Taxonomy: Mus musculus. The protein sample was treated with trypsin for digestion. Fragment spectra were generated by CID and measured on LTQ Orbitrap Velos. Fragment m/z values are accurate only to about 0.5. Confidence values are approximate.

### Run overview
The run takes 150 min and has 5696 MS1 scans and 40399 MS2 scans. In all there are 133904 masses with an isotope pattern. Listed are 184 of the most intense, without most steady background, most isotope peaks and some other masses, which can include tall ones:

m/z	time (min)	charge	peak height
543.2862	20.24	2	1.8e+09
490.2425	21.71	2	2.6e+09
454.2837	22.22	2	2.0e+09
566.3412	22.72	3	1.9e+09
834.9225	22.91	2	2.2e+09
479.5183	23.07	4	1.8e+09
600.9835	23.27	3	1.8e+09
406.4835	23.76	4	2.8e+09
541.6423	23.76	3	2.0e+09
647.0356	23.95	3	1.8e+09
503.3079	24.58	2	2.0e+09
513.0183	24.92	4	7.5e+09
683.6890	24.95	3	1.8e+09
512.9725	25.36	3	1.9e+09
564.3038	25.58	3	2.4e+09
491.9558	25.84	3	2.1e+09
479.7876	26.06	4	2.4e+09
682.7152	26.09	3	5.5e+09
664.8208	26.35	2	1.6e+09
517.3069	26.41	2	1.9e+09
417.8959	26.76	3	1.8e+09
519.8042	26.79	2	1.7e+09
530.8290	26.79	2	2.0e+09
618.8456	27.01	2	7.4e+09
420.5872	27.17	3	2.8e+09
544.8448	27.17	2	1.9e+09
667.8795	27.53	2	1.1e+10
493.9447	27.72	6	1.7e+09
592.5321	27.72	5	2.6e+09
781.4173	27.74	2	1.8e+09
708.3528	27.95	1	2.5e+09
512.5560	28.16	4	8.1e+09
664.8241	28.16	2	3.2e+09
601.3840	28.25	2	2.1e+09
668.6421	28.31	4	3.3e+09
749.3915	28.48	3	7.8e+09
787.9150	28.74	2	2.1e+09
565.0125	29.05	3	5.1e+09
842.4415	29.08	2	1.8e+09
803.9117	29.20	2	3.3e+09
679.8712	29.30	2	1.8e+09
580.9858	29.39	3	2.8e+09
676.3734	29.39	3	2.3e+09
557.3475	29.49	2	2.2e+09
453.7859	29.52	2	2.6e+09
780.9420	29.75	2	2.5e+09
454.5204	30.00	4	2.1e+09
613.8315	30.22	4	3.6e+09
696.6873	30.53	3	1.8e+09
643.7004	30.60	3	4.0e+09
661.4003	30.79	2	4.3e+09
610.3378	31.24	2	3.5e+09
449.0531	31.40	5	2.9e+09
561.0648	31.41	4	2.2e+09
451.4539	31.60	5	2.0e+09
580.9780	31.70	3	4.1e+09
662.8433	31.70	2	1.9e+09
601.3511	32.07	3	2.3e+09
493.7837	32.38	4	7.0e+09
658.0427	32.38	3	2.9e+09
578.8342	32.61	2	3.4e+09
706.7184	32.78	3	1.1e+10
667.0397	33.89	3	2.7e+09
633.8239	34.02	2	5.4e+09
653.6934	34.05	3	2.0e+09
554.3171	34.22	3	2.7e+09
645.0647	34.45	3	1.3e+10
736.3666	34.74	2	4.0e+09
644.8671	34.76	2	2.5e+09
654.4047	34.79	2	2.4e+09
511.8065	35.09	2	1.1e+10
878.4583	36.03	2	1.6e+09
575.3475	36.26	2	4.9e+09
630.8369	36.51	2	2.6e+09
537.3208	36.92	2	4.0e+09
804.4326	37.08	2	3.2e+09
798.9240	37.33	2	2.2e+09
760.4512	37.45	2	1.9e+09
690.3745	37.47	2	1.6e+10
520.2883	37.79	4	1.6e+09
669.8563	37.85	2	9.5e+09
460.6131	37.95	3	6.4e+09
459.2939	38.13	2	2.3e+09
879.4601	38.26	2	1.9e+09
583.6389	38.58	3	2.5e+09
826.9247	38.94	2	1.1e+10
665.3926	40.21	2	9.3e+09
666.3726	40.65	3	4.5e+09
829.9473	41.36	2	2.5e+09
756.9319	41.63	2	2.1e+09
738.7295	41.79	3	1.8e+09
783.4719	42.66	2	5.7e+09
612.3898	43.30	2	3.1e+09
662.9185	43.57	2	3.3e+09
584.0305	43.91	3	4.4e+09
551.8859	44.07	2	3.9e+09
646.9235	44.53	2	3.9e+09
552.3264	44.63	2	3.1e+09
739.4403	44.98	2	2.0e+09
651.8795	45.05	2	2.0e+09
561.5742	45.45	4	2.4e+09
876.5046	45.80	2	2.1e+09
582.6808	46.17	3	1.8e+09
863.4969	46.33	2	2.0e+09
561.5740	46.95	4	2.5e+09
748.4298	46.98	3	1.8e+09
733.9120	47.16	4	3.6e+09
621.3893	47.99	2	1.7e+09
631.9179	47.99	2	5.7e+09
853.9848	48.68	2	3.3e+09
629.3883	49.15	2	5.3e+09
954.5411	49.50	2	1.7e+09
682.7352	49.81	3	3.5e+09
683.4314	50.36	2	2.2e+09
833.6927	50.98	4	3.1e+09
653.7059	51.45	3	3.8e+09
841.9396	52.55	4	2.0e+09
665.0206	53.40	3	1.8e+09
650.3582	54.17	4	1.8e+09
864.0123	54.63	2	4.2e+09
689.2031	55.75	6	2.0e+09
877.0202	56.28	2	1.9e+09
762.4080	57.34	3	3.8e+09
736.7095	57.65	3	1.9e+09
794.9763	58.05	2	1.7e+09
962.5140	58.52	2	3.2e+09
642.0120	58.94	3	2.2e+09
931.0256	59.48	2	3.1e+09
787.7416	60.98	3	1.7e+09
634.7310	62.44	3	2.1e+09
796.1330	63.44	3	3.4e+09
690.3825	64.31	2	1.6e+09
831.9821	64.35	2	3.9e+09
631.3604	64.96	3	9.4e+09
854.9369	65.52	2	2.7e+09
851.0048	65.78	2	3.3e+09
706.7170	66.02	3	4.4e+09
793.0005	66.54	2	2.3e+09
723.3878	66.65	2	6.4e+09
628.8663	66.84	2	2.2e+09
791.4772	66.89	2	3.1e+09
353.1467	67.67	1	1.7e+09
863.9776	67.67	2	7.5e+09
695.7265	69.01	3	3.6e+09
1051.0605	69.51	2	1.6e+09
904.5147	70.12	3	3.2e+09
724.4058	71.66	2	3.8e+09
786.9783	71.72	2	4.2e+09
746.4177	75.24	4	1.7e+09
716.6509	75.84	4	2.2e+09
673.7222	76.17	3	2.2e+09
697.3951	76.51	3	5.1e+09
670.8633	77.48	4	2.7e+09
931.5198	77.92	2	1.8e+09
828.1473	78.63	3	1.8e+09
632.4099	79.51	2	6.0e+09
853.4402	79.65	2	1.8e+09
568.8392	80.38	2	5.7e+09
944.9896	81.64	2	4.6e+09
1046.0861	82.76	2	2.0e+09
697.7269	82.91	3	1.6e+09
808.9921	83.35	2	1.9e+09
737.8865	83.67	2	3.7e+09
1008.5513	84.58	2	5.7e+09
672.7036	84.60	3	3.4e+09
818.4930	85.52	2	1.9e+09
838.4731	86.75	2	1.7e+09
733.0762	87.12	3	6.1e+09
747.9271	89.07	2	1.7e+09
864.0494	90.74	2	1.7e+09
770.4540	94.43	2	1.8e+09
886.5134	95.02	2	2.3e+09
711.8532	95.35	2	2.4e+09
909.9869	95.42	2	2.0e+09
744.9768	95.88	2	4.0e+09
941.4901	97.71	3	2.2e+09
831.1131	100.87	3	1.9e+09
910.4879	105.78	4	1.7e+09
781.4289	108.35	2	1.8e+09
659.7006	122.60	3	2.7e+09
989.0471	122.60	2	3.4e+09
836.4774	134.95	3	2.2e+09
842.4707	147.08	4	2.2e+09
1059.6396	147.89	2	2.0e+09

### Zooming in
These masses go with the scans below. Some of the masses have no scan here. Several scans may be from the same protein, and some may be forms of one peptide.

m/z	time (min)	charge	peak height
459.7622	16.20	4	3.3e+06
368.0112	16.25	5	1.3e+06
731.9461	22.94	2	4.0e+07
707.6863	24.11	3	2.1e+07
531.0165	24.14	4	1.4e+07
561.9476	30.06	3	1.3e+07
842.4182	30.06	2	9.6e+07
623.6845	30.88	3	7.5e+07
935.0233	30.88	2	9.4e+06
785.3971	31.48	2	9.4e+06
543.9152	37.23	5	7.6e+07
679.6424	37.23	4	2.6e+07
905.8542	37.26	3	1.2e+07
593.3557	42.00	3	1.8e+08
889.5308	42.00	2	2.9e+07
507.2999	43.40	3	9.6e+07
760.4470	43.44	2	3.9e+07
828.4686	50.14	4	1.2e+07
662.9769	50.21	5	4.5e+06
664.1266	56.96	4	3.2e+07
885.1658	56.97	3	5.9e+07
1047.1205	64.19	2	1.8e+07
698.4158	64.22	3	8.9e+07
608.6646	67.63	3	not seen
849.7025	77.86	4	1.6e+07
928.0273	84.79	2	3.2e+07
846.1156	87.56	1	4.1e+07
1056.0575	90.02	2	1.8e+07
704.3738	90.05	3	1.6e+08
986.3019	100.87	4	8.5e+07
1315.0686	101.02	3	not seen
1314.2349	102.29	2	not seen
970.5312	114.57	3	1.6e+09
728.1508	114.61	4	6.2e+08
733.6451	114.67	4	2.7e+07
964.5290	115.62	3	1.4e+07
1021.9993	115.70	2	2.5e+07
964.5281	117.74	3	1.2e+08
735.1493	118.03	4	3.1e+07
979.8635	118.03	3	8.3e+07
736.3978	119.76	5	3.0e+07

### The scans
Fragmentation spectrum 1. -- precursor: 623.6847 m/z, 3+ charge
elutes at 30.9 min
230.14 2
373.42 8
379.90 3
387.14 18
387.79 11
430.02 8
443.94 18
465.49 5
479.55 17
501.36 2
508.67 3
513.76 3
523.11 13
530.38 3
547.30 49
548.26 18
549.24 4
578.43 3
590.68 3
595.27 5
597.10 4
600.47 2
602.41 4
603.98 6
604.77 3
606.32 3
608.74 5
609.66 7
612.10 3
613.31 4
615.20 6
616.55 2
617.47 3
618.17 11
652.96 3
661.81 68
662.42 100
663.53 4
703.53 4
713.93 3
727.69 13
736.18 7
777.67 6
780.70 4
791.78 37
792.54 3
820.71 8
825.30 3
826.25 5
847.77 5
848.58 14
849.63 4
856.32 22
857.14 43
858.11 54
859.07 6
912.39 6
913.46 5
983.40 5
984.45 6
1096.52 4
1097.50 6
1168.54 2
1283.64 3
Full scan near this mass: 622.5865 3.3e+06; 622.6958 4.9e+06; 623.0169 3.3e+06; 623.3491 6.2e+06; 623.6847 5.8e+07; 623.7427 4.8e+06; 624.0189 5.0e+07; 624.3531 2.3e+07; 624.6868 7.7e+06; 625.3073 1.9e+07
Explained peaks: 387.14 b3++; 443.94 b4++; 479.55 b5++; 523.11 b6++; 547.30 y4; 548.26 y4 M+1; 613.31 y10++; 616.55 a2; 661.81 b8++; 662.42 y5; 663.53 y5 M+1; 727.69 b9++; 791.78 b10++; 825.30 y6; 912.39 y7; 983.40 y8; 1096.52 y9
Putative peptide: [TMT6plex]-K[TMT6plex]GELASYDMQLR
Confidence: 99%
Alternatives: none found
From: Isocitrate dehydrogenase [NAD] subunit, mitochondrial (Idh3b, Q91VA7)

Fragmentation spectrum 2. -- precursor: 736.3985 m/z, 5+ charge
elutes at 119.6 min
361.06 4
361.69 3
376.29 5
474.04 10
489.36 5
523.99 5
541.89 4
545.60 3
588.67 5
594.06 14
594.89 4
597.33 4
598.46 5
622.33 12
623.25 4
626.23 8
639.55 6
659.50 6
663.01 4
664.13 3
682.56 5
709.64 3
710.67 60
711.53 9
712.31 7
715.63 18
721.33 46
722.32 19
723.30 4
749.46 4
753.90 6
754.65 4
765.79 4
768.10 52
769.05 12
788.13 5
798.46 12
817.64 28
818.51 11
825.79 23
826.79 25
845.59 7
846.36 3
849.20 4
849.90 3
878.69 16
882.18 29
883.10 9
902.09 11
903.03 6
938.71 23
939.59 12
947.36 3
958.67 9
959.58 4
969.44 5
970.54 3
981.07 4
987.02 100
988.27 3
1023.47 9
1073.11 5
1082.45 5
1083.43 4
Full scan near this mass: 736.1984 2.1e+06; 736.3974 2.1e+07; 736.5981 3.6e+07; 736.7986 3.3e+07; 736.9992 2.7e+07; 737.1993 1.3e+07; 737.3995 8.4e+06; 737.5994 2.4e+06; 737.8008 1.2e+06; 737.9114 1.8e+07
Explained peaks: 376.29 y1; 489.36 y2; 622.33 b3; 623.25 b3 M+1; 710.67 y8++; 721.33 b4; 722.32 b4 M+1; 749.46 y4; 768.10 y9++; 817.64 y10++; 825.79 y17+++; 882.18 y11++; 902.09 b14++; 938.71 y12++; 947.36 b6; 958.67 b15++; 987.02 y22+++; 1023.47 b16++
Putative peptide: [TMT6plex]-DNYVPEVSALDQEIIEVDPDTK[TMT6plex]EMLK[TMT6plex]
Confidence: 99%
Alternatives: none found
From: Small ribosomal subunit protein eS17 (Rps17, P63276)

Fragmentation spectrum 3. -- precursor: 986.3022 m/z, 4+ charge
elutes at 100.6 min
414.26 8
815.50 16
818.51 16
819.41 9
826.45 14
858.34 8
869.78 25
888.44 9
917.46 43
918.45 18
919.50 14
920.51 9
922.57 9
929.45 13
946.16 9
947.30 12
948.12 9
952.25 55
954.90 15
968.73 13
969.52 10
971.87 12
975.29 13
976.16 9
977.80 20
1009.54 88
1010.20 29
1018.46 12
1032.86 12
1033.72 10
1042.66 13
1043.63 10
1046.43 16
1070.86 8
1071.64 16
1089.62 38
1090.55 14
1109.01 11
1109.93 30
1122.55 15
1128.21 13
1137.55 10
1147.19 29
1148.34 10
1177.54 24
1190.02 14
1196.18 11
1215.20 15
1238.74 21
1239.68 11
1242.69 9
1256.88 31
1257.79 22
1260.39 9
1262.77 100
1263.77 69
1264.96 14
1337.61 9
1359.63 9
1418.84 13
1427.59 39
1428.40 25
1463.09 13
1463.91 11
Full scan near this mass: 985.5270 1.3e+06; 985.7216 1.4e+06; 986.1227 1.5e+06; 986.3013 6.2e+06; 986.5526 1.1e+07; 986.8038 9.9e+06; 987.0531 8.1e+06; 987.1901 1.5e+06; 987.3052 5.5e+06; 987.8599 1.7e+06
Explained peaks: 414.26 b2; 818.51 b5; 819.41 b5 M+1; 826.45 b16+++; 858.34 y16+++; 888.44 b18+++; 917.46 y6; 918.45 y6 M+1; 929.45 b13++; 952.25 y19+++; 1009.54 b21+++; 1018.46 b7; 1071.64 b8-H2O; 1089.62 b8; 1090.55 b8 M+1; 1128.21 y24+++; 1238.74 b16++; 1262.77 y9-H2O; 1263.77 y9-H2O M+1; 1337.61 y10; 1427.59 y19++; 1463.09 y20++
Putative peptide: [TMT6plex]-ALFQETVAPAIEK[TMT6plex]DFK[TMT6plex]EGTFDANNLEK[TMT6plex]
Confidence: 99%
Alternatives: none found
From: Large ribosomal subunit protein mL41 (Mrpl41, Q9CQN7)

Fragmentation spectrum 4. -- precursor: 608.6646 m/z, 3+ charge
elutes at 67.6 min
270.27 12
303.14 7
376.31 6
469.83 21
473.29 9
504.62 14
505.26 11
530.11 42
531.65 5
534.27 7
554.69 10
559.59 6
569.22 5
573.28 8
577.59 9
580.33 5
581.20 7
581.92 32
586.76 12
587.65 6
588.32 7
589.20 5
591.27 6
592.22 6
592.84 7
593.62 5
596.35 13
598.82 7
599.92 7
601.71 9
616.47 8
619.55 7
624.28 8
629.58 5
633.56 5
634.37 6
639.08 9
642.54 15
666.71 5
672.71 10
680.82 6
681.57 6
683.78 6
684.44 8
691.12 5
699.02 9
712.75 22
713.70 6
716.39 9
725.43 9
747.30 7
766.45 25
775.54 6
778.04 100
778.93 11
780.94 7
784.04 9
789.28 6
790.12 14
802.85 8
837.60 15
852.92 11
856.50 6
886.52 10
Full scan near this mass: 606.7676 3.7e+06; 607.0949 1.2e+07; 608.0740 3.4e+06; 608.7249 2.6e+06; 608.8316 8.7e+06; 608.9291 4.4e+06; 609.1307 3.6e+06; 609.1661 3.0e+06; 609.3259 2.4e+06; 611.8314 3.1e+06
Explained peaks: no assignments
Putative peptide: no reliable match

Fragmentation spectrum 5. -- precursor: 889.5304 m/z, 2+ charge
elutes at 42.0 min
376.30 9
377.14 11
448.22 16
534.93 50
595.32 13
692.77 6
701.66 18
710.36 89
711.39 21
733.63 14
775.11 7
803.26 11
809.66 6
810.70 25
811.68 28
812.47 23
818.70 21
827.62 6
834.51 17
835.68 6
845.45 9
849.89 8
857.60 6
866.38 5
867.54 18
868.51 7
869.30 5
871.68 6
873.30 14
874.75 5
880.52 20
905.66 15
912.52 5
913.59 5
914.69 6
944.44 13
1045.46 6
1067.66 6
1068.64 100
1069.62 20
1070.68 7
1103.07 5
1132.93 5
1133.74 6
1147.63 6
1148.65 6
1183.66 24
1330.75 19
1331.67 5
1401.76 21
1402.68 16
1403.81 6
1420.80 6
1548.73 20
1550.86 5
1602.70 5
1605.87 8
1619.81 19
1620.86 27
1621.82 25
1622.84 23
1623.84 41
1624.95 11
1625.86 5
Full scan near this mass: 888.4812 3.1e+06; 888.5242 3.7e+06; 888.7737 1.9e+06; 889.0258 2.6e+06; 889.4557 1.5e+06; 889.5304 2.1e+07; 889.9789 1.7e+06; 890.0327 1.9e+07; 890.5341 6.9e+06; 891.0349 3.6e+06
Explained peaks: 376.30 y1; 377.14 b1; 448.22 b2; 534.93 y5++; 595.32 b3; 710.36 b4; 711.39 b4 M+1; 733.63 y2; 834.51 y3; 835.68 y3 M+1; 873.30 b5; 880.52 parent-H2O++; 905.66 y4; 944.44 b6; 1045.46 b7; 1068.64 y5; 1069.62 y5 M+1; 1183.66 y6; 1330.75 y7; 1331.67 y7 M+1; 1401.76 y8
Putative peptide: [TMT6plex]-FAFDYATK[TMT6plex]K[TMT6plex]
Confidence: 99%
Alternatives: none found
From: Isocitrate dehydrogenase [NAD] subunit, mitochondrial (Idh3b, Q91VA7)

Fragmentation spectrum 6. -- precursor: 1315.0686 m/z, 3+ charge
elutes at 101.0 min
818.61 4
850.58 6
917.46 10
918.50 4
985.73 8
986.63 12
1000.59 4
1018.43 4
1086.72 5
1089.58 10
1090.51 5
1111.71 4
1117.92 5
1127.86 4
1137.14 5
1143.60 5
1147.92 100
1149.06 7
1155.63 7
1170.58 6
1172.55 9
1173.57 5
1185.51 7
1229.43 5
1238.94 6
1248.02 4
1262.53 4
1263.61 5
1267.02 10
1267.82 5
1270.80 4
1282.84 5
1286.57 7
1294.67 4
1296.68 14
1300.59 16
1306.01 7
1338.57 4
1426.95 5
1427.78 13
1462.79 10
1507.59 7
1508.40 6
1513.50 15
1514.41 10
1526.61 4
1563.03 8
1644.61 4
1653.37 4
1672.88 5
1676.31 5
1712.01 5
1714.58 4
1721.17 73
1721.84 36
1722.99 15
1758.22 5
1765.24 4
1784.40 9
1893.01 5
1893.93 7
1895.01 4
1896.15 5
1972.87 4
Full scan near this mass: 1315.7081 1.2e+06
Explained peaks: 818.61 b5; 917.46 y6; 918.50 y6 M+1; 985.73 y13++; 1000.59 b7-H2O; 1018.43 b7; 1089.58 b8; 1090.51 b8 M+1; 1238.94 b16++; 1263.61 y9-NH3; 1462.79 y20++; 1513.50 b21++; 1563.03 y22++; 1765.24 y25++; 1784.40 b26++
Putative peptide: [TMT6plex]-ALFQETVAPAIEK[TMT6plex]DFK[TMT6plex]EGTFDANNLEK[TMT6plex] with an M+1 precursor
Confidence: 90%
Alternatives: none found
From: Large ribosomal subunit protein mL41 (Mrpl41, Q9CQN7)

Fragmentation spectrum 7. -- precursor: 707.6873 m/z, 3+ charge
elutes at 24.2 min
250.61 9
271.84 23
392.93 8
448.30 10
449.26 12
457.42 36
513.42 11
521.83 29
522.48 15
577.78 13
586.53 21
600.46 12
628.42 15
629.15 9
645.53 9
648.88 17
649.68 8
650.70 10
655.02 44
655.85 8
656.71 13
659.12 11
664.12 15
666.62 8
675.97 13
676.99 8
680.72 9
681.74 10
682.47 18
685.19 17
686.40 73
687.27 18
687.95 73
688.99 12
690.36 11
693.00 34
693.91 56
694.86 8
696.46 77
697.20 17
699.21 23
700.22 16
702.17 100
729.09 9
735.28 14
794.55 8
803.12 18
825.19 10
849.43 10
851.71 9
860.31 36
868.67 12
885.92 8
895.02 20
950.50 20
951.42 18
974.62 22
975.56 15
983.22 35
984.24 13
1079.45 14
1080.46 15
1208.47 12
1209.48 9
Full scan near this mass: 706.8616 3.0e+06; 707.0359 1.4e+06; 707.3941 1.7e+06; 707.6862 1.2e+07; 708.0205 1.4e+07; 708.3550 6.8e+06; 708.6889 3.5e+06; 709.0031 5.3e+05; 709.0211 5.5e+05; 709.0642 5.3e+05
Explained peaks: 271.84 b2++; 392.93 b4++; 457.42 b5++; 521.83 b6++; 586.53 b7++; 664.12 y4; 693.91 b9++; 735.28 y5; 803.12 b11++; 849.43 y6; 860.31 b12++; 868.67 y13++; 950.50 y7; 1079.45 y8; 1208.47 y9; 1209.48 y9 M+1
Putative peptide: [TMT6plex]-RRELEEETNAFNC[Nethylmaleimide]R
Confidence: 99%
Alternatives: none found
From: Septin-8 (Septin8, Q8CHH9)

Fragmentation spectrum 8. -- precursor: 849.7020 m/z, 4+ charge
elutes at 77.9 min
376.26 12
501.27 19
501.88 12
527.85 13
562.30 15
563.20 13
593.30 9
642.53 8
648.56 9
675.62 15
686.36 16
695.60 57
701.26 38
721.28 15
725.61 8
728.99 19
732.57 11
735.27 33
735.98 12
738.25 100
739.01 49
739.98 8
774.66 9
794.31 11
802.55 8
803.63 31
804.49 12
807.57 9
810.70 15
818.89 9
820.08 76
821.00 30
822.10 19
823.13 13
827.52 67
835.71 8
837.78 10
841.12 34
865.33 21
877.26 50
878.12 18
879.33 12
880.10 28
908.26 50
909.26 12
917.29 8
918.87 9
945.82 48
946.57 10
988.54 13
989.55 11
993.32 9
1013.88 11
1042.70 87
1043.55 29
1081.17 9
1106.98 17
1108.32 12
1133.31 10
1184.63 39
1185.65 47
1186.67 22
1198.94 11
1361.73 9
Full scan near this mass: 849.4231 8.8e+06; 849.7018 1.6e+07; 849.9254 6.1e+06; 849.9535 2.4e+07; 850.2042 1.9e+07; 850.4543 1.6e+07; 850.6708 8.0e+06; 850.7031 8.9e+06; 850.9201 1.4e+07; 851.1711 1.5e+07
Explained peaks: 376.26 y1; 501.27 b5++; 562.30 y2; 648.56 b7++; 675.62 y3; 695.60 b13+++; 701.26 y15+++; 725.61 y10++; 738.25 b14+++; 803.63 b16+++; 820.08 b9++; 827.52 b17+++; 877.26 b10++; 945.82 b20+++; 988.54 y6; 1042.70 b13++; 1106.98 b14++; 1184.63 y8
Putative peptide: [TMT6plex]-K[TMT6plex]AVEDMYC[Nethylmaleimide]DNPPHQPVAIELWK[TMT6plex]
Confidence: 99%
Alternatives: none found
From: NADH dehydrogenase (ubiquinone) complex I, assembly factor 6 (Ndufaf6, A2AIL4)

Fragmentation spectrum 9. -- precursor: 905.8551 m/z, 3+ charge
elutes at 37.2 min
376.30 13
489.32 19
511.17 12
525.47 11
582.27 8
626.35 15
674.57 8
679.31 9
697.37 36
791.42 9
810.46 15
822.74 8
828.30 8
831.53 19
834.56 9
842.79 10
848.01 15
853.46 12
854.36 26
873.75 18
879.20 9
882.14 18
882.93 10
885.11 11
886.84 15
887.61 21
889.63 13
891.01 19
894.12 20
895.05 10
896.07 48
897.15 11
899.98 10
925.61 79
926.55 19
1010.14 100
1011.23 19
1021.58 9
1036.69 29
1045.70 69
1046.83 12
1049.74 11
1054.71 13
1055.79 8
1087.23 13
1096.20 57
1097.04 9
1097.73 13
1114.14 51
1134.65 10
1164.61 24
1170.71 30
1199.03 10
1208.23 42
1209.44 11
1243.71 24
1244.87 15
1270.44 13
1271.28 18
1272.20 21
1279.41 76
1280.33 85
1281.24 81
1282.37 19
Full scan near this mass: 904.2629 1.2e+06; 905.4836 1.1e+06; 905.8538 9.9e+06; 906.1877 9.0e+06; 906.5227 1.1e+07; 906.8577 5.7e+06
Explained peaks: 376.30 y1; 489.32 y2; 525.47 b3; 626.35 b4; 674.57 y9++; 679.31 b5-H2O; 697.37 b5; 791.42 y11++; 810.46 y5-H2O; 831.53 b13++; 848.01 y12++; 896.07 b14++; 899.98 parent-H2O+++; 925.61 y6; 926.55 y6 M+1; 1010.14 y15++; 1021.58 b8; 1036.69 y7-H2O or y16-H2O++; 1045.70 y16++; 1049.74 b17++; 1054.71 y7; 1055.79 y7 M+1; 1096.20 y17++; 1114.14 b18++; 1134.65 b9; 1164.61 y18++; 1170.71 b19++; 1208.23 y19++
Putative peptide: [TMT6plex]-ASHTAPQVLFSHREPPLELK[TMT6plex]
Confidence: 99%
Alternatives: none found
From: Actin-related protein 2/3 complex subunit 2 (Arpc2, Q9CVB6)

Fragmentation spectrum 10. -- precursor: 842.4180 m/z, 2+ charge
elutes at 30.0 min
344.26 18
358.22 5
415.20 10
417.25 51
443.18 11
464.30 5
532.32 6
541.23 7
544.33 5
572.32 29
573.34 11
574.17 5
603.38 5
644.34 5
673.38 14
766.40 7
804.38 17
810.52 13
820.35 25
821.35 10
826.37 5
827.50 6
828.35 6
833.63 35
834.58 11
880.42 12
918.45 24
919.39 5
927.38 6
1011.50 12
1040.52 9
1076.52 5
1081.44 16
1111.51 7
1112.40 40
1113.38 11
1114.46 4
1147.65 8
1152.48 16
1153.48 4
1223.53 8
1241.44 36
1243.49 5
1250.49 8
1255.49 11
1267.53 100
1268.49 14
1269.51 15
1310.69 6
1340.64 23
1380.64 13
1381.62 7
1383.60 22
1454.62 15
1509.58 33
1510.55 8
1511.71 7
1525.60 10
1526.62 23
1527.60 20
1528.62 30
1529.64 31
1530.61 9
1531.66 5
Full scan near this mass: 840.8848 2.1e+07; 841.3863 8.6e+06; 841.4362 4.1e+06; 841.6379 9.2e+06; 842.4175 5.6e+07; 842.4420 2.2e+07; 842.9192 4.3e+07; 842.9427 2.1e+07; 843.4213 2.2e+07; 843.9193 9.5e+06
Explained peaks: 344.26 b1; 415.20 a2; 417.25 y3; 443.18 b2; 532.32 y4; 544.33 a3; 572.32 b3; 573.34 b3 M+1; 603.38 y5; 673.38 b4; 766.40 y6; 804.38 b5; 833.63 parent-H2O++; 880.42 y7; 918.45 b6; 919.39 b6 M+1; 1011.50 y8; 1081.44 b7; 1112.40 y9; 1113.38 y9 M+1; 1152.48 b8; 1153.48 b8 M+1; 1223.53 y10-H2O; 1241.44 y10; 1250.49 b9-NH3; 1267.53 b9; 1268.49 b9 M+1; 1340.64 y11; 1380.64 b10; 1381.62 b10 M+1; 1509.58 b11; 1510.55 b11 M+1
Putative peptide: [TMT6plex]-NVETMNYADIER
Confidence: 99%
Alternatives: none found
From: Dihydrolipoyllysine-residue succinyltransferase component of 2-oxoglutarate dehydrogenase complex, mitochondrial (Dlst, Q9D2G2)

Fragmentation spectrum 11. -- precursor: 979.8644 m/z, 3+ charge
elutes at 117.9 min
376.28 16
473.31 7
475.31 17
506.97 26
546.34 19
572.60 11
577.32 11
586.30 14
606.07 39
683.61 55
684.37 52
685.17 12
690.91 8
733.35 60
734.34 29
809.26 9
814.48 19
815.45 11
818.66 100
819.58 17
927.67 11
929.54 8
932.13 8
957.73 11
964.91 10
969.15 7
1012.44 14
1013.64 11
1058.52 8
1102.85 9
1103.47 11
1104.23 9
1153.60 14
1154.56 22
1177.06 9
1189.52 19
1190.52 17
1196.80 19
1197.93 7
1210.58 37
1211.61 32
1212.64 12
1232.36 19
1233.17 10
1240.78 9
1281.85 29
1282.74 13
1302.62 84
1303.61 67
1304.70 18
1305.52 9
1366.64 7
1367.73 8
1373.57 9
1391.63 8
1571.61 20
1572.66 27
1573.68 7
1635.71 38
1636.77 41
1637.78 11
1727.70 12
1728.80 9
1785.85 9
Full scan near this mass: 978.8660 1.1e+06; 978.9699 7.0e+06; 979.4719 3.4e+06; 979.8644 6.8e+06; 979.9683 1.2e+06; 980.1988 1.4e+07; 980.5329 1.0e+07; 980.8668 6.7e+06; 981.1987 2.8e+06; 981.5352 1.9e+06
Explained peaks: 376.28 y1; 475.31 y2; 546.34 y3; 577.32 y8++; 586.30 b4; 606.07 y9++; 683.61 y4 or y11++; 733.35 b5; 734.34 b5 M+1; 814.48 y5; 815.45 y5 M+1; 818.66 y14++; 929.54 b7; 1058.52 b8; 1103.47 y19++; 1153.60 y8; 1177.06 y20++; 1189.52 b9; 1190.52 b9 M+1; 1196.80 b21++; 1210.58 y9; 1211.61 y9 M+1; 1232.36 b22++ or y22-NH3++; 1240.78 y22++; 1281.85 b23++; 1302.62 b10; 1303.61 b10 M+1; 1366.64 y11; 1571.61 b13; 1635.71 y14; 1636.77 y14 M+1; 1727.70 b15; 1728.80 b15 M+1
Putative peptide: [TMT6plex]-VEGAFPVT[Formyl]MLPGDGVGPELMHAVK[TMT6plex]
Confidence: 85%
Alternatives: other - 15%
From: Isocitrate dehydrogenase [NAD] subunit, mitochondrial (Idh3b, Q91VA7)

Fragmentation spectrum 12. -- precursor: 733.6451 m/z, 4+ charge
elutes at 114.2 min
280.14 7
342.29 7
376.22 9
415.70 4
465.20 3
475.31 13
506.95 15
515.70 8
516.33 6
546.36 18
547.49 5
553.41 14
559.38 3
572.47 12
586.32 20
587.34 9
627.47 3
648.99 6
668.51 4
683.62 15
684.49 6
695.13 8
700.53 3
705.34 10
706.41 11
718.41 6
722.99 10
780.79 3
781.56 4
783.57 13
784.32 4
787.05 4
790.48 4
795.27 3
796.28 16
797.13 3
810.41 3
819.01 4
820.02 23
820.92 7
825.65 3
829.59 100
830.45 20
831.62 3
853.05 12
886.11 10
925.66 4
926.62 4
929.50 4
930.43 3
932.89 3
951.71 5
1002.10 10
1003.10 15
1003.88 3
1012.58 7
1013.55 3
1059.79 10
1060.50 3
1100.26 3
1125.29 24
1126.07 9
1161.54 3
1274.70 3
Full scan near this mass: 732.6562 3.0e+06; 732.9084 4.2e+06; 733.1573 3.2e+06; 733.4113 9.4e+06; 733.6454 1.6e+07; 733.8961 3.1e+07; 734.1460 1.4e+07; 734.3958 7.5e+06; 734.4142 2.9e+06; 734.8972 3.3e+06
Against scan 11, this peptide measures about 6.02 Da lighter. The peaks in common include scan 11's b4, b7, y1, y2 and y3. Moved by the same mass, divided by the ion's charge: that scan's y19++ to 1100.26.
Explained peaks: 342.29 y4++; 376.22 y1; 475.31 y2; 546.36 y3; 547.49 y3 M+1; 553.41 y14+++; 586.32 b4; 587.34 b4 M+1; 683.62 y4 or y11++; 780.79 y13++; 783.57 b13++; 829.59 y14++; 886.11 y15++; 929.50 b7; 951.71 y16++; 1002.10 y17++; 1003.10 b18++; 1012.58 b8-H2O; 1013.55 b8-H2O M+1; 1059.79 b19++; 1100.26 y19++; 1125.29 b20++; 1161.54 b9; 1274.70 b10
Putative peptide: [TMT6plex]-VEGAFPVTMLPGDGVGPELMHAVK[TMT6plex], carrying a sodium ion in place of a proton (+21.982 Da) at an undetermined site
Confidence: 90%
Alternatives: none found
From: Isocitrate dehydrogenase [NAD] subunit, mitochondrial (Idh3b, Q91VA7)

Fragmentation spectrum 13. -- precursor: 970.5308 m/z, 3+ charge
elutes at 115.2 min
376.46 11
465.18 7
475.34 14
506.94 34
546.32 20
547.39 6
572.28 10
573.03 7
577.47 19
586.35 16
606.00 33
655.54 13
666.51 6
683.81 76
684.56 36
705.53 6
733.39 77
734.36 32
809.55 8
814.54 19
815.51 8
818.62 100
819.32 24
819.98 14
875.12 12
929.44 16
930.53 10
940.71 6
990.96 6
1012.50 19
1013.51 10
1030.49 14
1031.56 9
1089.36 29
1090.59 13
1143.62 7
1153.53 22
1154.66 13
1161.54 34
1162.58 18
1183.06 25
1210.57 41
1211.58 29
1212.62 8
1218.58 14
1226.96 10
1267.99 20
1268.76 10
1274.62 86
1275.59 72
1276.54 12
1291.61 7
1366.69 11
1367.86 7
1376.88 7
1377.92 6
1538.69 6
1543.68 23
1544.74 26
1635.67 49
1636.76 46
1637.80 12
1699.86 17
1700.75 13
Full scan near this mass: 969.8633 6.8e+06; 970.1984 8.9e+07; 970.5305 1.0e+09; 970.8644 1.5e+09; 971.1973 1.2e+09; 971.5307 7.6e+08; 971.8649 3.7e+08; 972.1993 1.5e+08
Compared with scan 12, this peptide measures about 21.98 Da lighter. Shared peaks include that scan's b4, b7, b9, b10, y1, y2 and y3. Shifted by that mass, divided by the ion's charge: that scan's y14++ to 818.62, y15++ to 875.12, y16++ to 940.71, y17++ to 990.96, y19++ to 1089.36.
Explained peaks: 376.46 y1; 465.18 b7++; 475.34 y2; 546.32 y3; 547.39 y3 M+1; 577.47 y8++; 586.35 b4; 606.00 y9++; 666.51 y4-NH3; 683.81 y11++; 733.39 b5; 734.36 b5 M+1; 809.55 y14-H2O++; 814.54 y5; 815.51 y5 M+1; 818.62 y14++; 875.12 y15++; 929.44 b7; 930.53 b7 M+1; 940.71 y16++; 990.96 y17++; 1012.50 b8-H2O; 1013.51 b8-H2O M+1; 1030.49 b8; 1031.56 b8 M+1; 1089.36 y19++; 1143.62 b9-H2O; 1153.53 y8; 1154.66 y8 M+1; 1161.54 b9; 1183.06 b21++; 1210.57 y9; 1211.58 y9 M+1; 1226.96 y22++; 1267.99 b23++; 1274.62 b10; 1275.59 b10 M+1; 1366.69 y11; 1367.86 y11 M+1; 1538.69 y13; 1543.68 b13; 1544.74 b13 M+1; 1635.67 y14; 1636.76 y14 M+1; 1699.86 b15; 1700.75 b15 M+1
Putative peptide: [TMT6plex]-VEGAFPVTMLPGDGVGPELMHAVK[TMT6plex]
Confidence: 99%
Alternatives: none found
From: Isocitrate dehydrogenase [NAD] subunit, mitochondrial (Idh3b, Q91VA7)

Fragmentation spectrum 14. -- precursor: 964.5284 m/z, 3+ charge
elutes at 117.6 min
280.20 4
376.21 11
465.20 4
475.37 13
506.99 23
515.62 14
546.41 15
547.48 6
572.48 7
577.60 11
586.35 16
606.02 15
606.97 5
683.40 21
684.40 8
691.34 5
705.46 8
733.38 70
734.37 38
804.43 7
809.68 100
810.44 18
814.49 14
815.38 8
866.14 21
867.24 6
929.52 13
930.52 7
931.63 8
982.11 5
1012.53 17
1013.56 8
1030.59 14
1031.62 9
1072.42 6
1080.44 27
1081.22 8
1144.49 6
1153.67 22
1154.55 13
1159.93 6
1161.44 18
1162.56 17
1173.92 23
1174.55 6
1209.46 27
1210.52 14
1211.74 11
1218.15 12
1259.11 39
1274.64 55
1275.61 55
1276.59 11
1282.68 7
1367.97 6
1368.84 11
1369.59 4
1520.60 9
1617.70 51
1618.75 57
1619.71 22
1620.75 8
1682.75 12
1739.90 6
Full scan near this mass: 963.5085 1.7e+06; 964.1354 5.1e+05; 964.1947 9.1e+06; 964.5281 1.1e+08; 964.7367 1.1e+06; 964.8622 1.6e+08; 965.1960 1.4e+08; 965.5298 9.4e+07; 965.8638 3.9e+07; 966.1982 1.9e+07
Against scan 13, this peptide measures about 18.01 Da lighter. Shared peaks include that scan's b9, b10, y1, y2, y3, y5, y8 and y9++. Shifted by that mass, divided by the ion's charge: scan 13's b21++ to 1173.92, b23++ to 1259.11, y14 to 1617.70, y14++ to 809.68, y15++ to 866.14.
Explained peaks: 376.21 y1; 465.20 b7++; 475.37 y2; 546.41 y3; 547.48 y3 M+1; 577.60 y8++ or y15+++; 586.35 b4; 606.02 y9++; 683.40 y4; 684.40 y4 M+1; 705.46 a5; 733.38 b5; 734.37 b5 M+1; 809.68 y14++; 814.49 y5; 815.38 y5 M+1; 866.14 y15++; 929.52 b7; 930.52 b7 M+1; 931.63 y16++; 982.11 y17++; 1012.53 b8-H2O; 1013.56 b8-H2O M+1; 1030.59 b8; 1080.44 y19++; 1153.67 y8; 1154.55 y8 M+1; 1161.44 b9; 1173.92 b21++; 1259.11 b23++; 1274.64 b10; 1275.61 b10 M+1; 1617.70 y14; 1618.75 y14 M+1
Putative peptide: [TMT6plex]-VEGAFPVTMLPGD[Dehydrated]GVGPELMHAVK[TMT6plex]
Confidence: 80%
Alternatives: other - 20%
From: Isocitrate dehydrogenase [NAD] subunit, mitochondrial (Idh3b, Q91VA7), if the peptide is right

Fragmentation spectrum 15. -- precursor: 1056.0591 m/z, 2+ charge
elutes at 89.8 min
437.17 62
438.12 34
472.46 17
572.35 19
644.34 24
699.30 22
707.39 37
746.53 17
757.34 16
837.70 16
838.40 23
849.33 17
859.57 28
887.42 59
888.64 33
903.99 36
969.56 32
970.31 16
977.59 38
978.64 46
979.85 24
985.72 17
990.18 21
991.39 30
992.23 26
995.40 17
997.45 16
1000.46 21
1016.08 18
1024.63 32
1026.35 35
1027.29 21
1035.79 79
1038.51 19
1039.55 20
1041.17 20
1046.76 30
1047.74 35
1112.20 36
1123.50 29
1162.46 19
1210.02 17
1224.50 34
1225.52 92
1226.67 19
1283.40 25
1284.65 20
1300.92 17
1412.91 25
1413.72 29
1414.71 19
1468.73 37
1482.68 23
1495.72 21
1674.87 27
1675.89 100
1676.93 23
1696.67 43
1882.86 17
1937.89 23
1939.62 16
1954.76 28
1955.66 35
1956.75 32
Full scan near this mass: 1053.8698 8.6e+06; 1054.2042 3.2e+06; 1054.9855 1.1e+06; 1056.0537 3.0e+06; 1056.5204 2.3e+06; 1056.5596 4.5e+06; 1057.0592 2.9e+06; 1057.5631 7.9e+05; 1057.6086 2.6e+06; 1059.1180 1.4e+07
Explained peaks: 437.17 y3; 699.30 y5; 859.57 a3; 887.42 b3; 1046.76 parent-H2O++; 1224.50 y9; 1412.91 b7; 1674.87 b9
Putative peptide: [TMT6plex]-WNK[TMT6plex]PWIEFDMMR
Confidence: 85%
Alternatives: other - 15%
From: Large ribosomal subunit protein bL19m (Mrpl19, Q9D338)

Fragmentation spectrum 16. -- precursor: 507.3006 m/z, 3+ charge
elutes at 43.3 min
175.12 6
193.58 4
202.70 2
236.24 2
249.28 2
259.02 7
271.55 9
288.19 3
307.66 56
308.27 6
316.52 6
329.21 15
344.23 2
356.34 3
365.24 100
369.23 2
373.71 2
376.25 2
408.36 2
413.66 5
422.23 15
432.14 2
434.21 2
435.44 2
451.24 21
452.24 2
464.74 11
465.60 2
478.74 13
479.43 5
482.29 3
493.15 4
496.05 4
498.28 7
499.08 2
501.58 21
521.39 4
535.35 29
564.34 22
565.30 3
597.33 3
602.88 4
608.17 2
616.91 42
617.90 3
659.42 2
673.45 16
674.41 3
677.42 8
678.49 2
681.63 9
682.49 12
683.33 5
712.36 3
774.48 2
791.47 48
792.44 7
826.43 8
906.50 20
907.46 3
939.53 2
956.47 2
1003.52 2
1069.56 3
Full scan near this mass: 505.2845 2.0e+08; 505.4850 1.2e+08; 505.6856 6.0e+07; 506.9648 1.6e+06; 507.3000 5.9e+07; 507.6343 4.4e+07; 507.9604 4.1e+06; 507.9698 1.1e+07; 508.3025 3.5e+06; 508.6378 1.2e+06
Explained peaks: 175.12 y1; 288.19 y2; 307.66 b3++; 365.24 b4++; 422.23 b5++; 434.21 y3-NH3; 451.24 y3; 452.24 y3 M+1; 478.74 b6++; 482.29 b2-NH3; 501.58 parent-H2O+++; 535.35 b7++; 564.34 y4; 565.30 y4 M+1; 597.33 b3-NH3; 616.91 b8++; 673.45 b9++; 677.42 y5; 678.49 y5 M+1; 712.36 b4-NH3; 774.48 y6-NH3; 791.47 y6; 792.44 y6 M+1; 826.43 b5-NH3; 906.50 y7; 907.46 y7 M+1; 939.53 b6-NH3; 956.47 b6; 1069.56 b7
Putative peptide: [TMT6plex]-RLDDNLLYLR
Confidence: 99%
Alternatives: none found
From: Large ribosomal subunit protein bL19m (Mrpl19, Q9D338)

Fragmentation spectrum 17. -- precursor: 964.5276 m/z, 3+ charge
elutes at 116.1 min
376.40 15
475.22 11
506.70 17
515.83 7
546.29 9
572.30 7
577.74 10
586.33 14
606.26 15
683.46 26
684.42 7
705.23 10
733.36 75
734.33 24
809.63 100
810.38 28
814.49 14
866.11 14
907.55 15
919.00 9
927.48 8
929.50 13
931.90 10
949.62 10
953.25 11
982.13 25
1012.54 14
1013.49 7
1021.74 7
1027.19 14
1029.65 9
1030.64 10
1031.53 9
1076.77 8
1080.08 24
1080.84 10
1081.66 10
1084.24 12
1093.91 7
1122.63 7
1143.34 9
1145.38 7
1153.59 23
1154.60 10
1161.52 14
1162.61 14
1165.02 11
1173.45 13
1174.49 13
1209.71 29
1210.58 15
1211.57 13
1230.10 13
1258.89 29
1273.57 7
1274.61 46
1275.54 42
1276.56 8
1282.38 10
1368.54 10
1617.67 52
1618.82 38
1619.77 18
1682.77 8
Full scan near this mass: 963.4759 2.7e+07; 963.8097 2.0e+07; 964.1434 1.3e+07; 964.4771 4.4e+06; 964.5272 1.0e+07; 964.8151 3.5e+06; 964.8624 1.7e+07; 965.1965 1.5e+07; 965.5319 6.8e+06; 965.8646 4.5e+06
Compared with scan 13, the neutral mass is about 18.01 Da lighter. Shared peaks include scan 13's b7, b9, b10, y2, y3, y5, y8 and y9. Shifted by that mass, divided by the ion's charge: that scan's b23++ to 1258.89, y14 to 1617.67, y14++ to 809.63, y15++ to 866.11, y16++ to 931.90.
Explained peaks: 475.22 y2; 515.83 b8++; 546.29 y3; 577.74 y15+++ or y8++; 586.33 b4; 683.46 y4; 684.42 y4 M+1; 733.36 b5; 734.33 b5 M+1; 809.63 y14++; 814.49 y5; 866.11 y15++; 927.48 y6; 929.50 b7; 931.90 y16++; 982.13 y17++; 1012.54 b8-H2O; 1013.49 b8-H2O M+1; 1030.64 b19-H2O++ or b8; 1080.08 y19++; 1153.59 y8; 1154.60 y8 M+1; 1161.52 b9; 1173.45 b21++; 1210.58 y9; 1211.57 y9 M+1; 1258.89 b23++; 1274.61 b10; 1275.54 b10 M+1; 1282.38 y23++; 1617.67 y14; 1618.82 y14 M+1
Putative peptide: [TMT6plex]-VEGAFPVTMLPGD[Dehydrated]GVGPELMHAVK[TMT6plex]
Confidence: 80%
Alternatives: other - 20%
From: Isocitrate dehydrogenase [NAD] subunit, mitochondrial (Idh3b, Q91VA7), if the peptide is right

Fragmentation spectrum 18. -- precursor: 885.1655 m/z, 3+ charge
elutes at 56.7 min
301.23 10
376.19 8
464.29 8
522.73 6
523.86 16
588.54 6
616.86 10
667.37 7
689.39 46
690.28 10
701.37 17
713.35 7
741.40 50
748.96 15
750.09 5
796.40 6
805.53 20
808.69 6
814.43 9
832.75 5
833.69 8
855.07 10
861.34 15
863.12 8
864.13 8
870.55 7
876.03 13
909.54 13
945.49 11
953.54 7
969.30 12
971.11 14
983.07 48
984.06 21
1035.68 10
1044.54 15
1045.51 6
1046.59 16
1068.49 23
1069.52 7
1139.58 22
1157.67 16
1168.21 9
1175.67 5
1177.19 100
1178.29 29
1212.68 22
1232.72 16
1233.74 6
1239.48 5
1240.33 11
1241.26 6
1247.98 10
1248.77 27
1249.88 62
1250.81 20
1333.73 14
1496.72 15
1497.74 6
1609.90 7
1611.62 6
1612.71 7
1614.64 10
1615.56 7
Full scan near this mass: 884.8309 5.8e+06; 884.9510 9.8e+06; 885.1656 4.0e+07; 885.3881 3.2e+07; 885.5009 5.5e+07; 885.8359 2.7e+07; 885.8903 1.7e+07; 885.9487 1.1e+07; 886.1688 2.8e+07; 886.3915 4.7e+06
Explained peaks: 301.23 b1; 376.19 y1; 522.73 b8++; 523.86 y5++; 588.54 y6++; 616.86 y7++; 667.37 y8++; 689.39 y4; 690.28 y4 M+1; 713.35 b5; 748.96 y9++; 805.53 y10++; 814.43 b6; 855.07 y11++; 945.49 b7; 971.11 y13++; 983.07 b14++; 1035.68 y14++; 1044.54 b8; 1045.51 b8 M+1; 1046.59 y5; 1139.58 b17++ or b9-H2O; 1157.67 b9; 1168.21 y17-H2O++; 1175.67 y6; 1177.19 y17++; 1232.72 y7; 1233.74 y7 M+1; 1333.73 y8; 1496.72 y9; 1497.74 y9 M+1; 1609.90 y10
Putative peptide: [TMT6plex]-APSVETMVLYTGEK[TMT6plex]PSEK[TMT6plex]
Confidence: 99%
Alternatives: none found
From: Large ribosomal subunit protein bL32m (Mrpl32, Q9DCI9)

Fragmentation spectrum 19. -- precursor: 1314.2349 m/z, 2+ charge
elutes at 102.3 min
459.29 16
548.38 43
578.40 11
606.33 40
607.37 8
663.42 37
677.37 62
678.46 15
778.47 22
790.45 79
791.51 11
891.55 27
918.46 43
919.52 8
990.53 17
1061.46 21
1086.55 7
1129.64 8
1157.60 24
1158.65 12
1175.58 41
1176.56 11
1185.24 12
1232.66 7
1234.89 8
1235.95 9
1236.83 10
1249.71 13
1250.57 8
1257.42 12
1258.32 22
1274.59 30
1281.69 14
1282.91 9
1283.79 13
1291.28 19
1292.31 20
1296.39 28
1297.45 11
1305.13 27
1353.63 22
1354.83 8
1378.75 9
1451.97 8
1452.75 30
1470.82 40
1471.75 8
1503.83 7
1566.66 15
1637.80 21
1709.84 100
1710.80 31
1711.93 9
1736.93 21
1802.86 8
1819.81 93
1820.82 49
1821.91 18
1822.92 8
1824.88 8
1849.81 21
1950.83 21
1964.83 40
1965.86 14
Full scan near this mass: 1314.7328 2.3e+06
Explained peaks: 459.29 b3; 548.38 y3; 578.40 a4; 606.33 b4; 607.37 b4 M+1; 663.42 y4; 677.37 b5; 678.46 b5 M+1; 778.47 y5; 790.45 b6; 791.51 b6 M+1; 891.55 y6; 918.46 b7; 919.52 b7 M+1; 990.53 y7; 1061.46 y8; 1129.64 a9; 1157.60 b9; 1158.65 b9 M+1; 1175.58 y9; 1176.56 y9 M+1; 1274.59 y10; 1305.13 parent-H2O++; 1353.63 b11; 1354.83 b11 M+1; 1452.75 b12; 1470.82 y12; 1471.75 y12 M+1; 1637.80 b14; 1709.84 y14; 1710.80 y14 M+1; 1736.93 b15
Putative peptide: [TMT6plex]-ASAFALQE[Dehydrated]QPVVNAVIDDATK[TMT6plex]
Confidence: 90%
Alternatives: none found
From: Dihydrolipoyllysine-residue succinyltransferase component of 2-oxoglutarate dehydrogenase complex, mitochondrial (Dlst, Q9D2G2)

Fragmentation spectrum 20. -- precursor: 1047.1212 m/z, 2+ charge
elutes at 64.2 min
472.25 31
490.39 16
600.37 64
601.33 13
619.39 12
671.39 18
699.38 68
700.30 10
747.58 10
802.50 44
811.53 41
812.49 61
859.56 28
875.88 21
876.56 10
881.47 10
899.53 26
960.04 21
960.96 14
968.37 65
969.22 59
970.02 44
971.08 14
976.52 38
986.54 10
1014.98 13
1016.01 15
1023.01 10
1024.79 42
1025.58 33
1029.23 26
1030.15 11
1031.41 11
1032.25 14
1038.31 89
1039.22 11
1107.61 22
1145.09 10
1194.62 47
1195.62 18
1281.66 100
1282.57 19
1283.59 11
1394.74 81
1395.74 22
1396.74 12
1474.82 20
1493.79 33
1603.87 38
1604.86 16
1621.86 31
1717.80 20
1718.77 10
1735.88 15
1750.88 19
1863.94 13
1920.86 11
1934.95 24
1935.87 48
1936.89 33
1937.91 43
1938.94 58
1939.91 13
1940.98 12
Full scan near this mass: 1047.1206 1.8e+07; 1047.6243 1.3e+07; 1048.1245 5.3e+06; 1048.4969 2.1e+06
Explained peaks: 472.25 b2; 490.39 y2; 600.37 b3; 619.39 y3; 671.39 a4; 699.38 b4; 700.30 b4 M+1; 747.58 y9++; 802.50 b10++ or y10-H2O++; 811.53 y10++; 812.49 b5; 859.56 b11++; 875.88 y11++; 881.47 b6-H2O; 899.53 b6; 976.52 y4; 986.54 b7; 1038.31 parent-H2O++; 1107.61 y5; 1194.62 y6; 1195.62 y6 M+1; 1281.66 y7; 1282.57 y7 M+1; 1394.74 y8; 1395.74 y8 M+1; 1474.82 b9; 1493.79 y9; 1603.87 b10; 1621.86 y10; 1717.80 b11; 1718.77 b11 M+1; 1750.88 y11
Putative peptide: [TMT6plex]-LEQVLSSMK[TMT6plex]ENK[TMT6plex]
Confidence: 99%
Alternatives: none found
From: Isocitrate dehydrogenase [NAD] subunit, mitochondrial (Idh3b, Q91VA7)

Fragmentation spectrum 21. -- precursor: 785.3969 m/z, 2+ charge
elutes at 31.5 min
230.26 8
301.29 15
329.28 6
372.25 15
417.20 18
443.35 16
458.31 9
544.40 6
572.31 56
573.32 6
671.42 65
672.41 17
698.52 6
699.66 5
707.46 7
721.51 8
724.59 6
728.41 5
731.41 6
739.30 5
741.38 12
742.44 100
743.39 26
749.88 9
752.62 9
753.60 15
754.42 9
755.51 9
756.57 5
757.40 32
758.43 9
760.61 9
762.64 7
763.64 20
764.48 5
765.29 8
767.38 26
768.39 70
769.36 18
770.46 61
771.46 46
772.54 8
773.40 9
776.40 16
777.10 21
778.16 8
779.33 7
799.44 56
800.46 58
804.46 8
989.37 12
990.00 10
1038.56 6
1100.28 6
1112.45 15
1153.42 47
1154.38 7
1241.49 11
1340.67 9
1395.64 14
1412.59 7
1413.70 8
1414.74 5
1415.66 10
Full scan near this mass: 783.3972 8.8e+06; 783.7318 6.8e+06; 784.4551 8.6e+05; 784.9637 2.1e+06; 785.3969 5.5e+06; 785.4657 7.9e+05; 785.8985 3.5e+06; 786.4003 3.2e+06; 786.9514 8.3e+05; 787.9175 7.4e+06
Compared with scan 10, the neutral mass is about 114.04 Da lighter. Recurring here: that scan's y3, y9 and y10. Moved by the same mass: that scan's b2 to 329.28 (b1 here), b3 to 458.31 (b2 here), b6 to 804.46 (b5 here), b8 to 1038.56 (b7 here), b9 to 1153.42 (b8 here).
Explained peaks: 301.29 a1; 329.28 b1; 417.20 y3; 458.31 b2; 776.40 parent-H2O++; 804.46 b5; 1038.56 b7; 1112.45 y9; 1153.42 b8; 1154.38 b8 M+1; 1241.49 y10; 1395.64 b10
Putative peptide: [TMT6plex]-VETMNYADIER
Confidence: 75%
Alternatives: other - 25%
From: Dihydrolipoyllysine-residue succinyltransferase component of 2-oxoglutarate dehydrogenase complex, mitochondrial (Dlst, Q9D2G2), if the peptide is right

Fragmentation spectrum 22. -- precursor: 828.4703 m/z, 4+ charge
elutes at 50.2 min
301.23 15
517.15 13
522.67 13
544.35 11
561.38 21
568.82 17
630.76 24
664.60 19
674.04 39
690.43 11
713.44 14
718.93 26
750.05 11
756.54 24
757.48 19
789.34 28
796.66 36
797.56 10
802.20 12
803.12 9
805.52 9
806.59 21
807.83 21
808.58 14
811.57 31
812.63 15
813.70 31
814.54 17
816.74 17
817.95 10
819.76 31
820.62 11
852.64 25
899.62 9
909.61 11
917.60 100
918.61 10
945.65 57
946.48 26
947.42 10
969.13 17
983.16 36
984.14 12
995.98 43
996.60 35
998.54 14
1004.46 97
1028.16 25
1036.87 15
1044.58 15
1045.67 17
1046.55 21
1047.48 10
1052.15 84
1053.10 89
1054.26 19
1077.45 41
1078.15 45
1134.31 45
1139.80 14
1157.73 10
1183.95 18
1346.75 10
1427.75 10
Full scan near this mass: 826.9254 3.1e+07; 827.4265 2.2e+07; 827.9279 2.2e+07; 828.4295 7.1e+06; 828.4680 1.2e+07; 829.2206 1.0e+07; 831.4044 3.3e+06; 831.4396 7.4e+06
Against scan 18, the neutral mass is about 657.38 Da heavier. Recurring here: scan 18's b1, b5, b8, b9 and b14++. Shifted by that mass, divided by the ion's charge: that scan's y4 to 1346.75 (y8 here), y5++ to 852.64 (y9++ here), y7++ to 945.65 (y11++ here), y8++ to 995.98 (y12++ here), y9++ to 1077.45 (y13++ here).
Explained peaks: 301.23 b1; 544.35 y3-NH3; 561.38 y3; 664.60 y12+++; 674.04 y8++; 713.44 b5; 718.93 y13+++; 756.54 y14+++; 852.64 y9++; 945.65 y11++; 983.16 b14++; 995.98 y12++; 1004.46 y21+++; 1044.58 b8; 1077.45 y13++; 1134.31 y14++; 1139.80 b17++; 1157.73 b9; 1183.95 y15++; 1346.75 y8
Putative peptide: [TMT6plex]-APSVETMVLYTGEK[TMT6plex]PSEK[TMT6plex]DQGK[TMT6plex]
Confidence: 99%
Alternatives: none found
From: Large ribosomal subunit protein bL32m (Mrpl32, Q9DCI9)

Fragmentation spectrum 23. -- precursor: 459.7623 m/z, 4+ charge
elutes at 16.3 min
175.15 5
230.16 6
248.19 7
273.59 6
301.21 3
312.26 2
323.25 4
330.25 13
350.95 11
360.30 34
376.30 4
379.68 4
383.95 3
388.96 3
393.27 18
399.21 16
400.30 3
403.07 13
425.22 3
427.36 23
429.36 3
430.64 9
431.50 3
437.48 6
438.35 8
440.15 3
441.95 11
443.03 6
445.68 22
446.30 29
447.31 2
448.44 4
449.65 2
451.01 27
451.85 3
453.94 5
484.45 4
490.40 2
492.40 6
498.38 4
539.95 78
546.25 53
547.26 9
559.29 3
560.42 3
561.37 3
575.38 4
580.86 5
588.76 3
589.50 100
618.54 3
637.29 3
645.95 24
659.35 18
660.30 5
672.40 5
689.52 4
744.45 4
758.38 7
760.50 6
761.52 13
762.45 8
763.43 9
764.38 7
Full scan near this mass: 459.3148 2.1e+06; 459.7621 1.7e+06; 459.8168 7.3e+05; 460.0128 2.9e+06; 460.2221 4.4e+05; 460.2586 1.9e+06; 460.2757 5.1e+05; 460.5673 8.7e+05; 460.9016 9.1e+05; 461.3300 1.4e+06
Explained peaks: 175.15 y1; 312.26 y2; 330.25 y5++; 360.30 b8+++; 393.27 b9+++; 399.21 y3; 400.30 y3 M+1; 427.36 b6++; 539.95 b8++; 546.25 y4; 547.26 y4 M+1; 589.50 b9++; 645.95 b10++; 659.35 y5; 660.30 y5 M+1; 758.38 y6
Putative peptide: [TMT6plex]-RASHTAPQVLFSHR
Confidence: 99%
Alternatives: none found
From: Actin-related protein 2/3 complex subunit 2 (Arpc2, Q9CVB6)

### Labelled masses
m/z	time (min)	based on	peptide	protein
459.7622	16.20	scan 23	[TMT6plex]-RASHTAPQVLFSHR	Arpc2
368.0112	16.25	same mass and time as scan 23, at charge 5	[TMT6plex]-RASHTAPQVLFSHR	Arpc2
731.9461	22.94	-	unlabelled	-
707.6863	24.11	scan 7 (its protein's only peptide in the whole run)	[TMT6plex]-RRELEEETNAFNC[Nethylmaleimide]R	Septin8 (rests on one peptide)
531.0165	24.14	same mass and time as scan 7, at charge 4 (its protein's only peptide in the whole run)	[TMT6plex]-RRELEEETNAFNC[Nethylmaleimide]R	Septin8 (rests on one peptide)
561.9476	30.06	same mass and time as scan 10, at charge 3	[TMT6plex]-NVETMNYADIER	Dlst
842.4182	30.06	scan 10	[TMT6plex]-NVETMNYADIER	Dlst
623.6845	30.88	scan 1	[TMT6plex]-K[TMT6plex]GELASYDMQLR	Idh3b
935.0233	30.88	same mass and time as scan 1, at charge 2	[TMT6plex]-K[TMT6plex]GELASYDMQLR	Idh3b
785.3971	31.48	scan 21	[TMT6plex]-VETMNYADIER (uncertain)	Dlst, if the peptide is right
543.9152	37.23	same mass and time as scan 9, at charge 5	[TMT6plex]-ASHTAPQVLFSHREPPLELK[TMT6plex]	Arpc2
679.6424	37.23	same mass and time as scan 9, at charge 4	[TMT6plex]-ASHTAPQVLFSHREPPLELK[TMT6plex]	Arpc2
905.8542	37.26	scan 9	[TMT6plex]-ASHTAPQVLFSHREPPLELK[TMT6plex]	Arpc2
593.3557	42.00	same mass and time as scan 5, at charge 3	[TMT6plex]-FAFDYATK[TMT6plex]K[TMT6plex]	Idh3b
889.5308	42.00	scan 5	[TMT6plex]-FAFDYATK[TMT6plex]K[TMT6plex]	Idh3b
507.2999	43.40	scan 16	[TMT6plex]-RLDDNLLYLR	Mrpl19
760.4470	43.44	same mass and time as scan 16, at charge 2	[TMT6plex]-RLDDNLLYLR	Mrpl19
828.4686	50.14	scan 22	[TMT6plex]-APSVETMVLYTGEK[TMT6plex]PSEK[TMT6plex]DQGK[TMT6plex]	Mrpl32
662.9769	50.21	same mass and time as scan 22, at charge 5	[TMT6plex]-APSVETMVLYTGEK[TMT6plex]PSEK[TMT6plex]DQGK[TMT6plex]	Mrpl32
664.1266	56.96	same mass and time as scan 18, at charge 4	[TMT6plex]-APSVETMVLYTGEK[TMT6plex]PSEK[TMT6plex]	Mrpl32
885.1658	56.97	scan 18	[TMT6plex]-APSVETMVLYTGEK[TMT6plex]PSEK[TMT6plex]	Mrpl32
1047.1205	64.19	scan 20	[TMT6plex]-LEQVLSSMK[TMT6plex]ENK[TMT6plex]	Idh3b
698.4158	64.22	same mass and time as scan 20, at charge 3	[TMT6plex]-LEQVLSSMK[TMT6plex]ENK[TMT6plex]	Idh3b
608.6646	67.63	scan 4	unlabelled	-
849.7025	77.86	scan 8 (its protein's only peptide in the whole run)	[TMT6plex]-K[TMT6plex]AVEDMYC[Nethylmaleimide]DNPPHQPVAIELWK[TMT6plex]	Ndufaf6 (rests on one peptide)
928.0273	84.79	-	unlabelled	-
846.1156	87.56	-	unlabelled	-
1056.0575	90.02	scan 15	[TMT6plex]-WNK[TMT6plex]PWIEFDMMR	Mrpl19
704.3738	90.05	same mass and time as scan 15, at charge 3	[TMT6plex]-WNK[TMT6plex]PWIEFDMMR	Mrpl19
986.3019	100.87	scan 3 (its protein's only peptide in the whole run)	[TMT6plex]-ALFQETVAPAIEK[TMT6plex]DFK[TMT6plex]EGTFDANNLEK[TMT6plex]	Mrpl41 (rests on one peptide)
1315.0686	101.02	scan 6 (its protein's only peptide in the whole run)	[TMT6plex]-ALFQETVAPAIEK[TMT6plex]DFK[TMT6plex]EGTFDANNLEK[TMT6plex] with an M+1 precursor	Mrpl41 (rests on one peptide)
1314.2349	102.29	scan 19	[TMT6plex]-ASAFALQE[Dehydrated]QPVVNAVIDDATK[TMT6plex]	Dlst
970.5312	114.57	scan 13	[TMT6plex]-VEGAFPVTMLPGDGVGPELMHAVK[TMT6plex]	Idh3b
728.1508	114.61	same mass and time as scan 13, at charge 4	[TMT6plex]-VEGAFPVTMLPGDGVGPELMHAVK[TMT6plex]	Idh3b
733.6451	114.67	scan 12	[TMT6plex]-VEGAFPVTMLPGDGVGPELMHAVK[TMT6plex] with a sodium ion in place of a proton (+21.982 Da); the site is not settled	Idh3b
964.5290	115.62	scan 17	[TMT6plex]-VEGAFPVTMLPGD[Dehydrated]GVGPELMHAVK[TMT6plex] (uncertain)	Idh3b, if the peptide is right
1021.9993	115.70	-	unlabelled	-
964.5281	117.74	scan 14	[TMT6plex]-VEGAFPVTMLPGD[Dehydrated]GVGPELMHAVK[TMT6plex] (uncertain)	Idh3b, if the peptide is right
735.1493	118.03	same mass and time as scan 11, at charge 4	[TMT6plex]-VEGAFPVT[Formyl]MLPGDGVGPELMHAVK[TMT6plex]	Idh3b
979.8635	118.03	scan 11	[TMT6plex]-VEGAFPVT[Formyl]MLPGDGVGPELMHAVK[TMT6plex]	Idh3b
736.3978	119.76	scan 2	[TMT6plex]-DNYVPEVSALDQEIIEVDPDTK[TMT6plex]EMLK[TMT6plex]	Rps17

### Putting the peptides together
- Scans 1, 5, 11, 12, 13 and 20: 4 peptides of Isocitrate dehydrogenase [NAD] subunit, mitochondrial (Idh3b, Q91VA7). These scans cover residues 44-67, 96-107, 121-132 and 199-207 of its 384 residues. Scans 14 and 17 may belong here too.
- Scans 9 and 23: 2 peptides of Actin-related protein 2/3 complex subunit 2 (Arpc2, Q9CVB6). These scans cover residues 190-210 of its 300 residues.
- Scans 10 and 19: 2 peptides of Dihydrolipoyllysine-residue succinyltransferase component of 2-oxoglutarate dehydrogenase complex, mitochondrial (Dlst, Q9D2G2). These scans cover residues 288-308 and 335-346 of its 454 residues. Scan 21 may belong here too.
- Scans 15 and 16: 2 peptides of Large ribosomal subunit protein bL19m (Mrpl19, Q9D338). These scans cover residues 182-191 and 260-271 of its 292 residues.
- Scans 18 and 22: 2 peptides of Large ribosomal subunit protein bL32m (Mrpl32, Q9DCI9). These scans cover residues 150-171 of its 187 residues.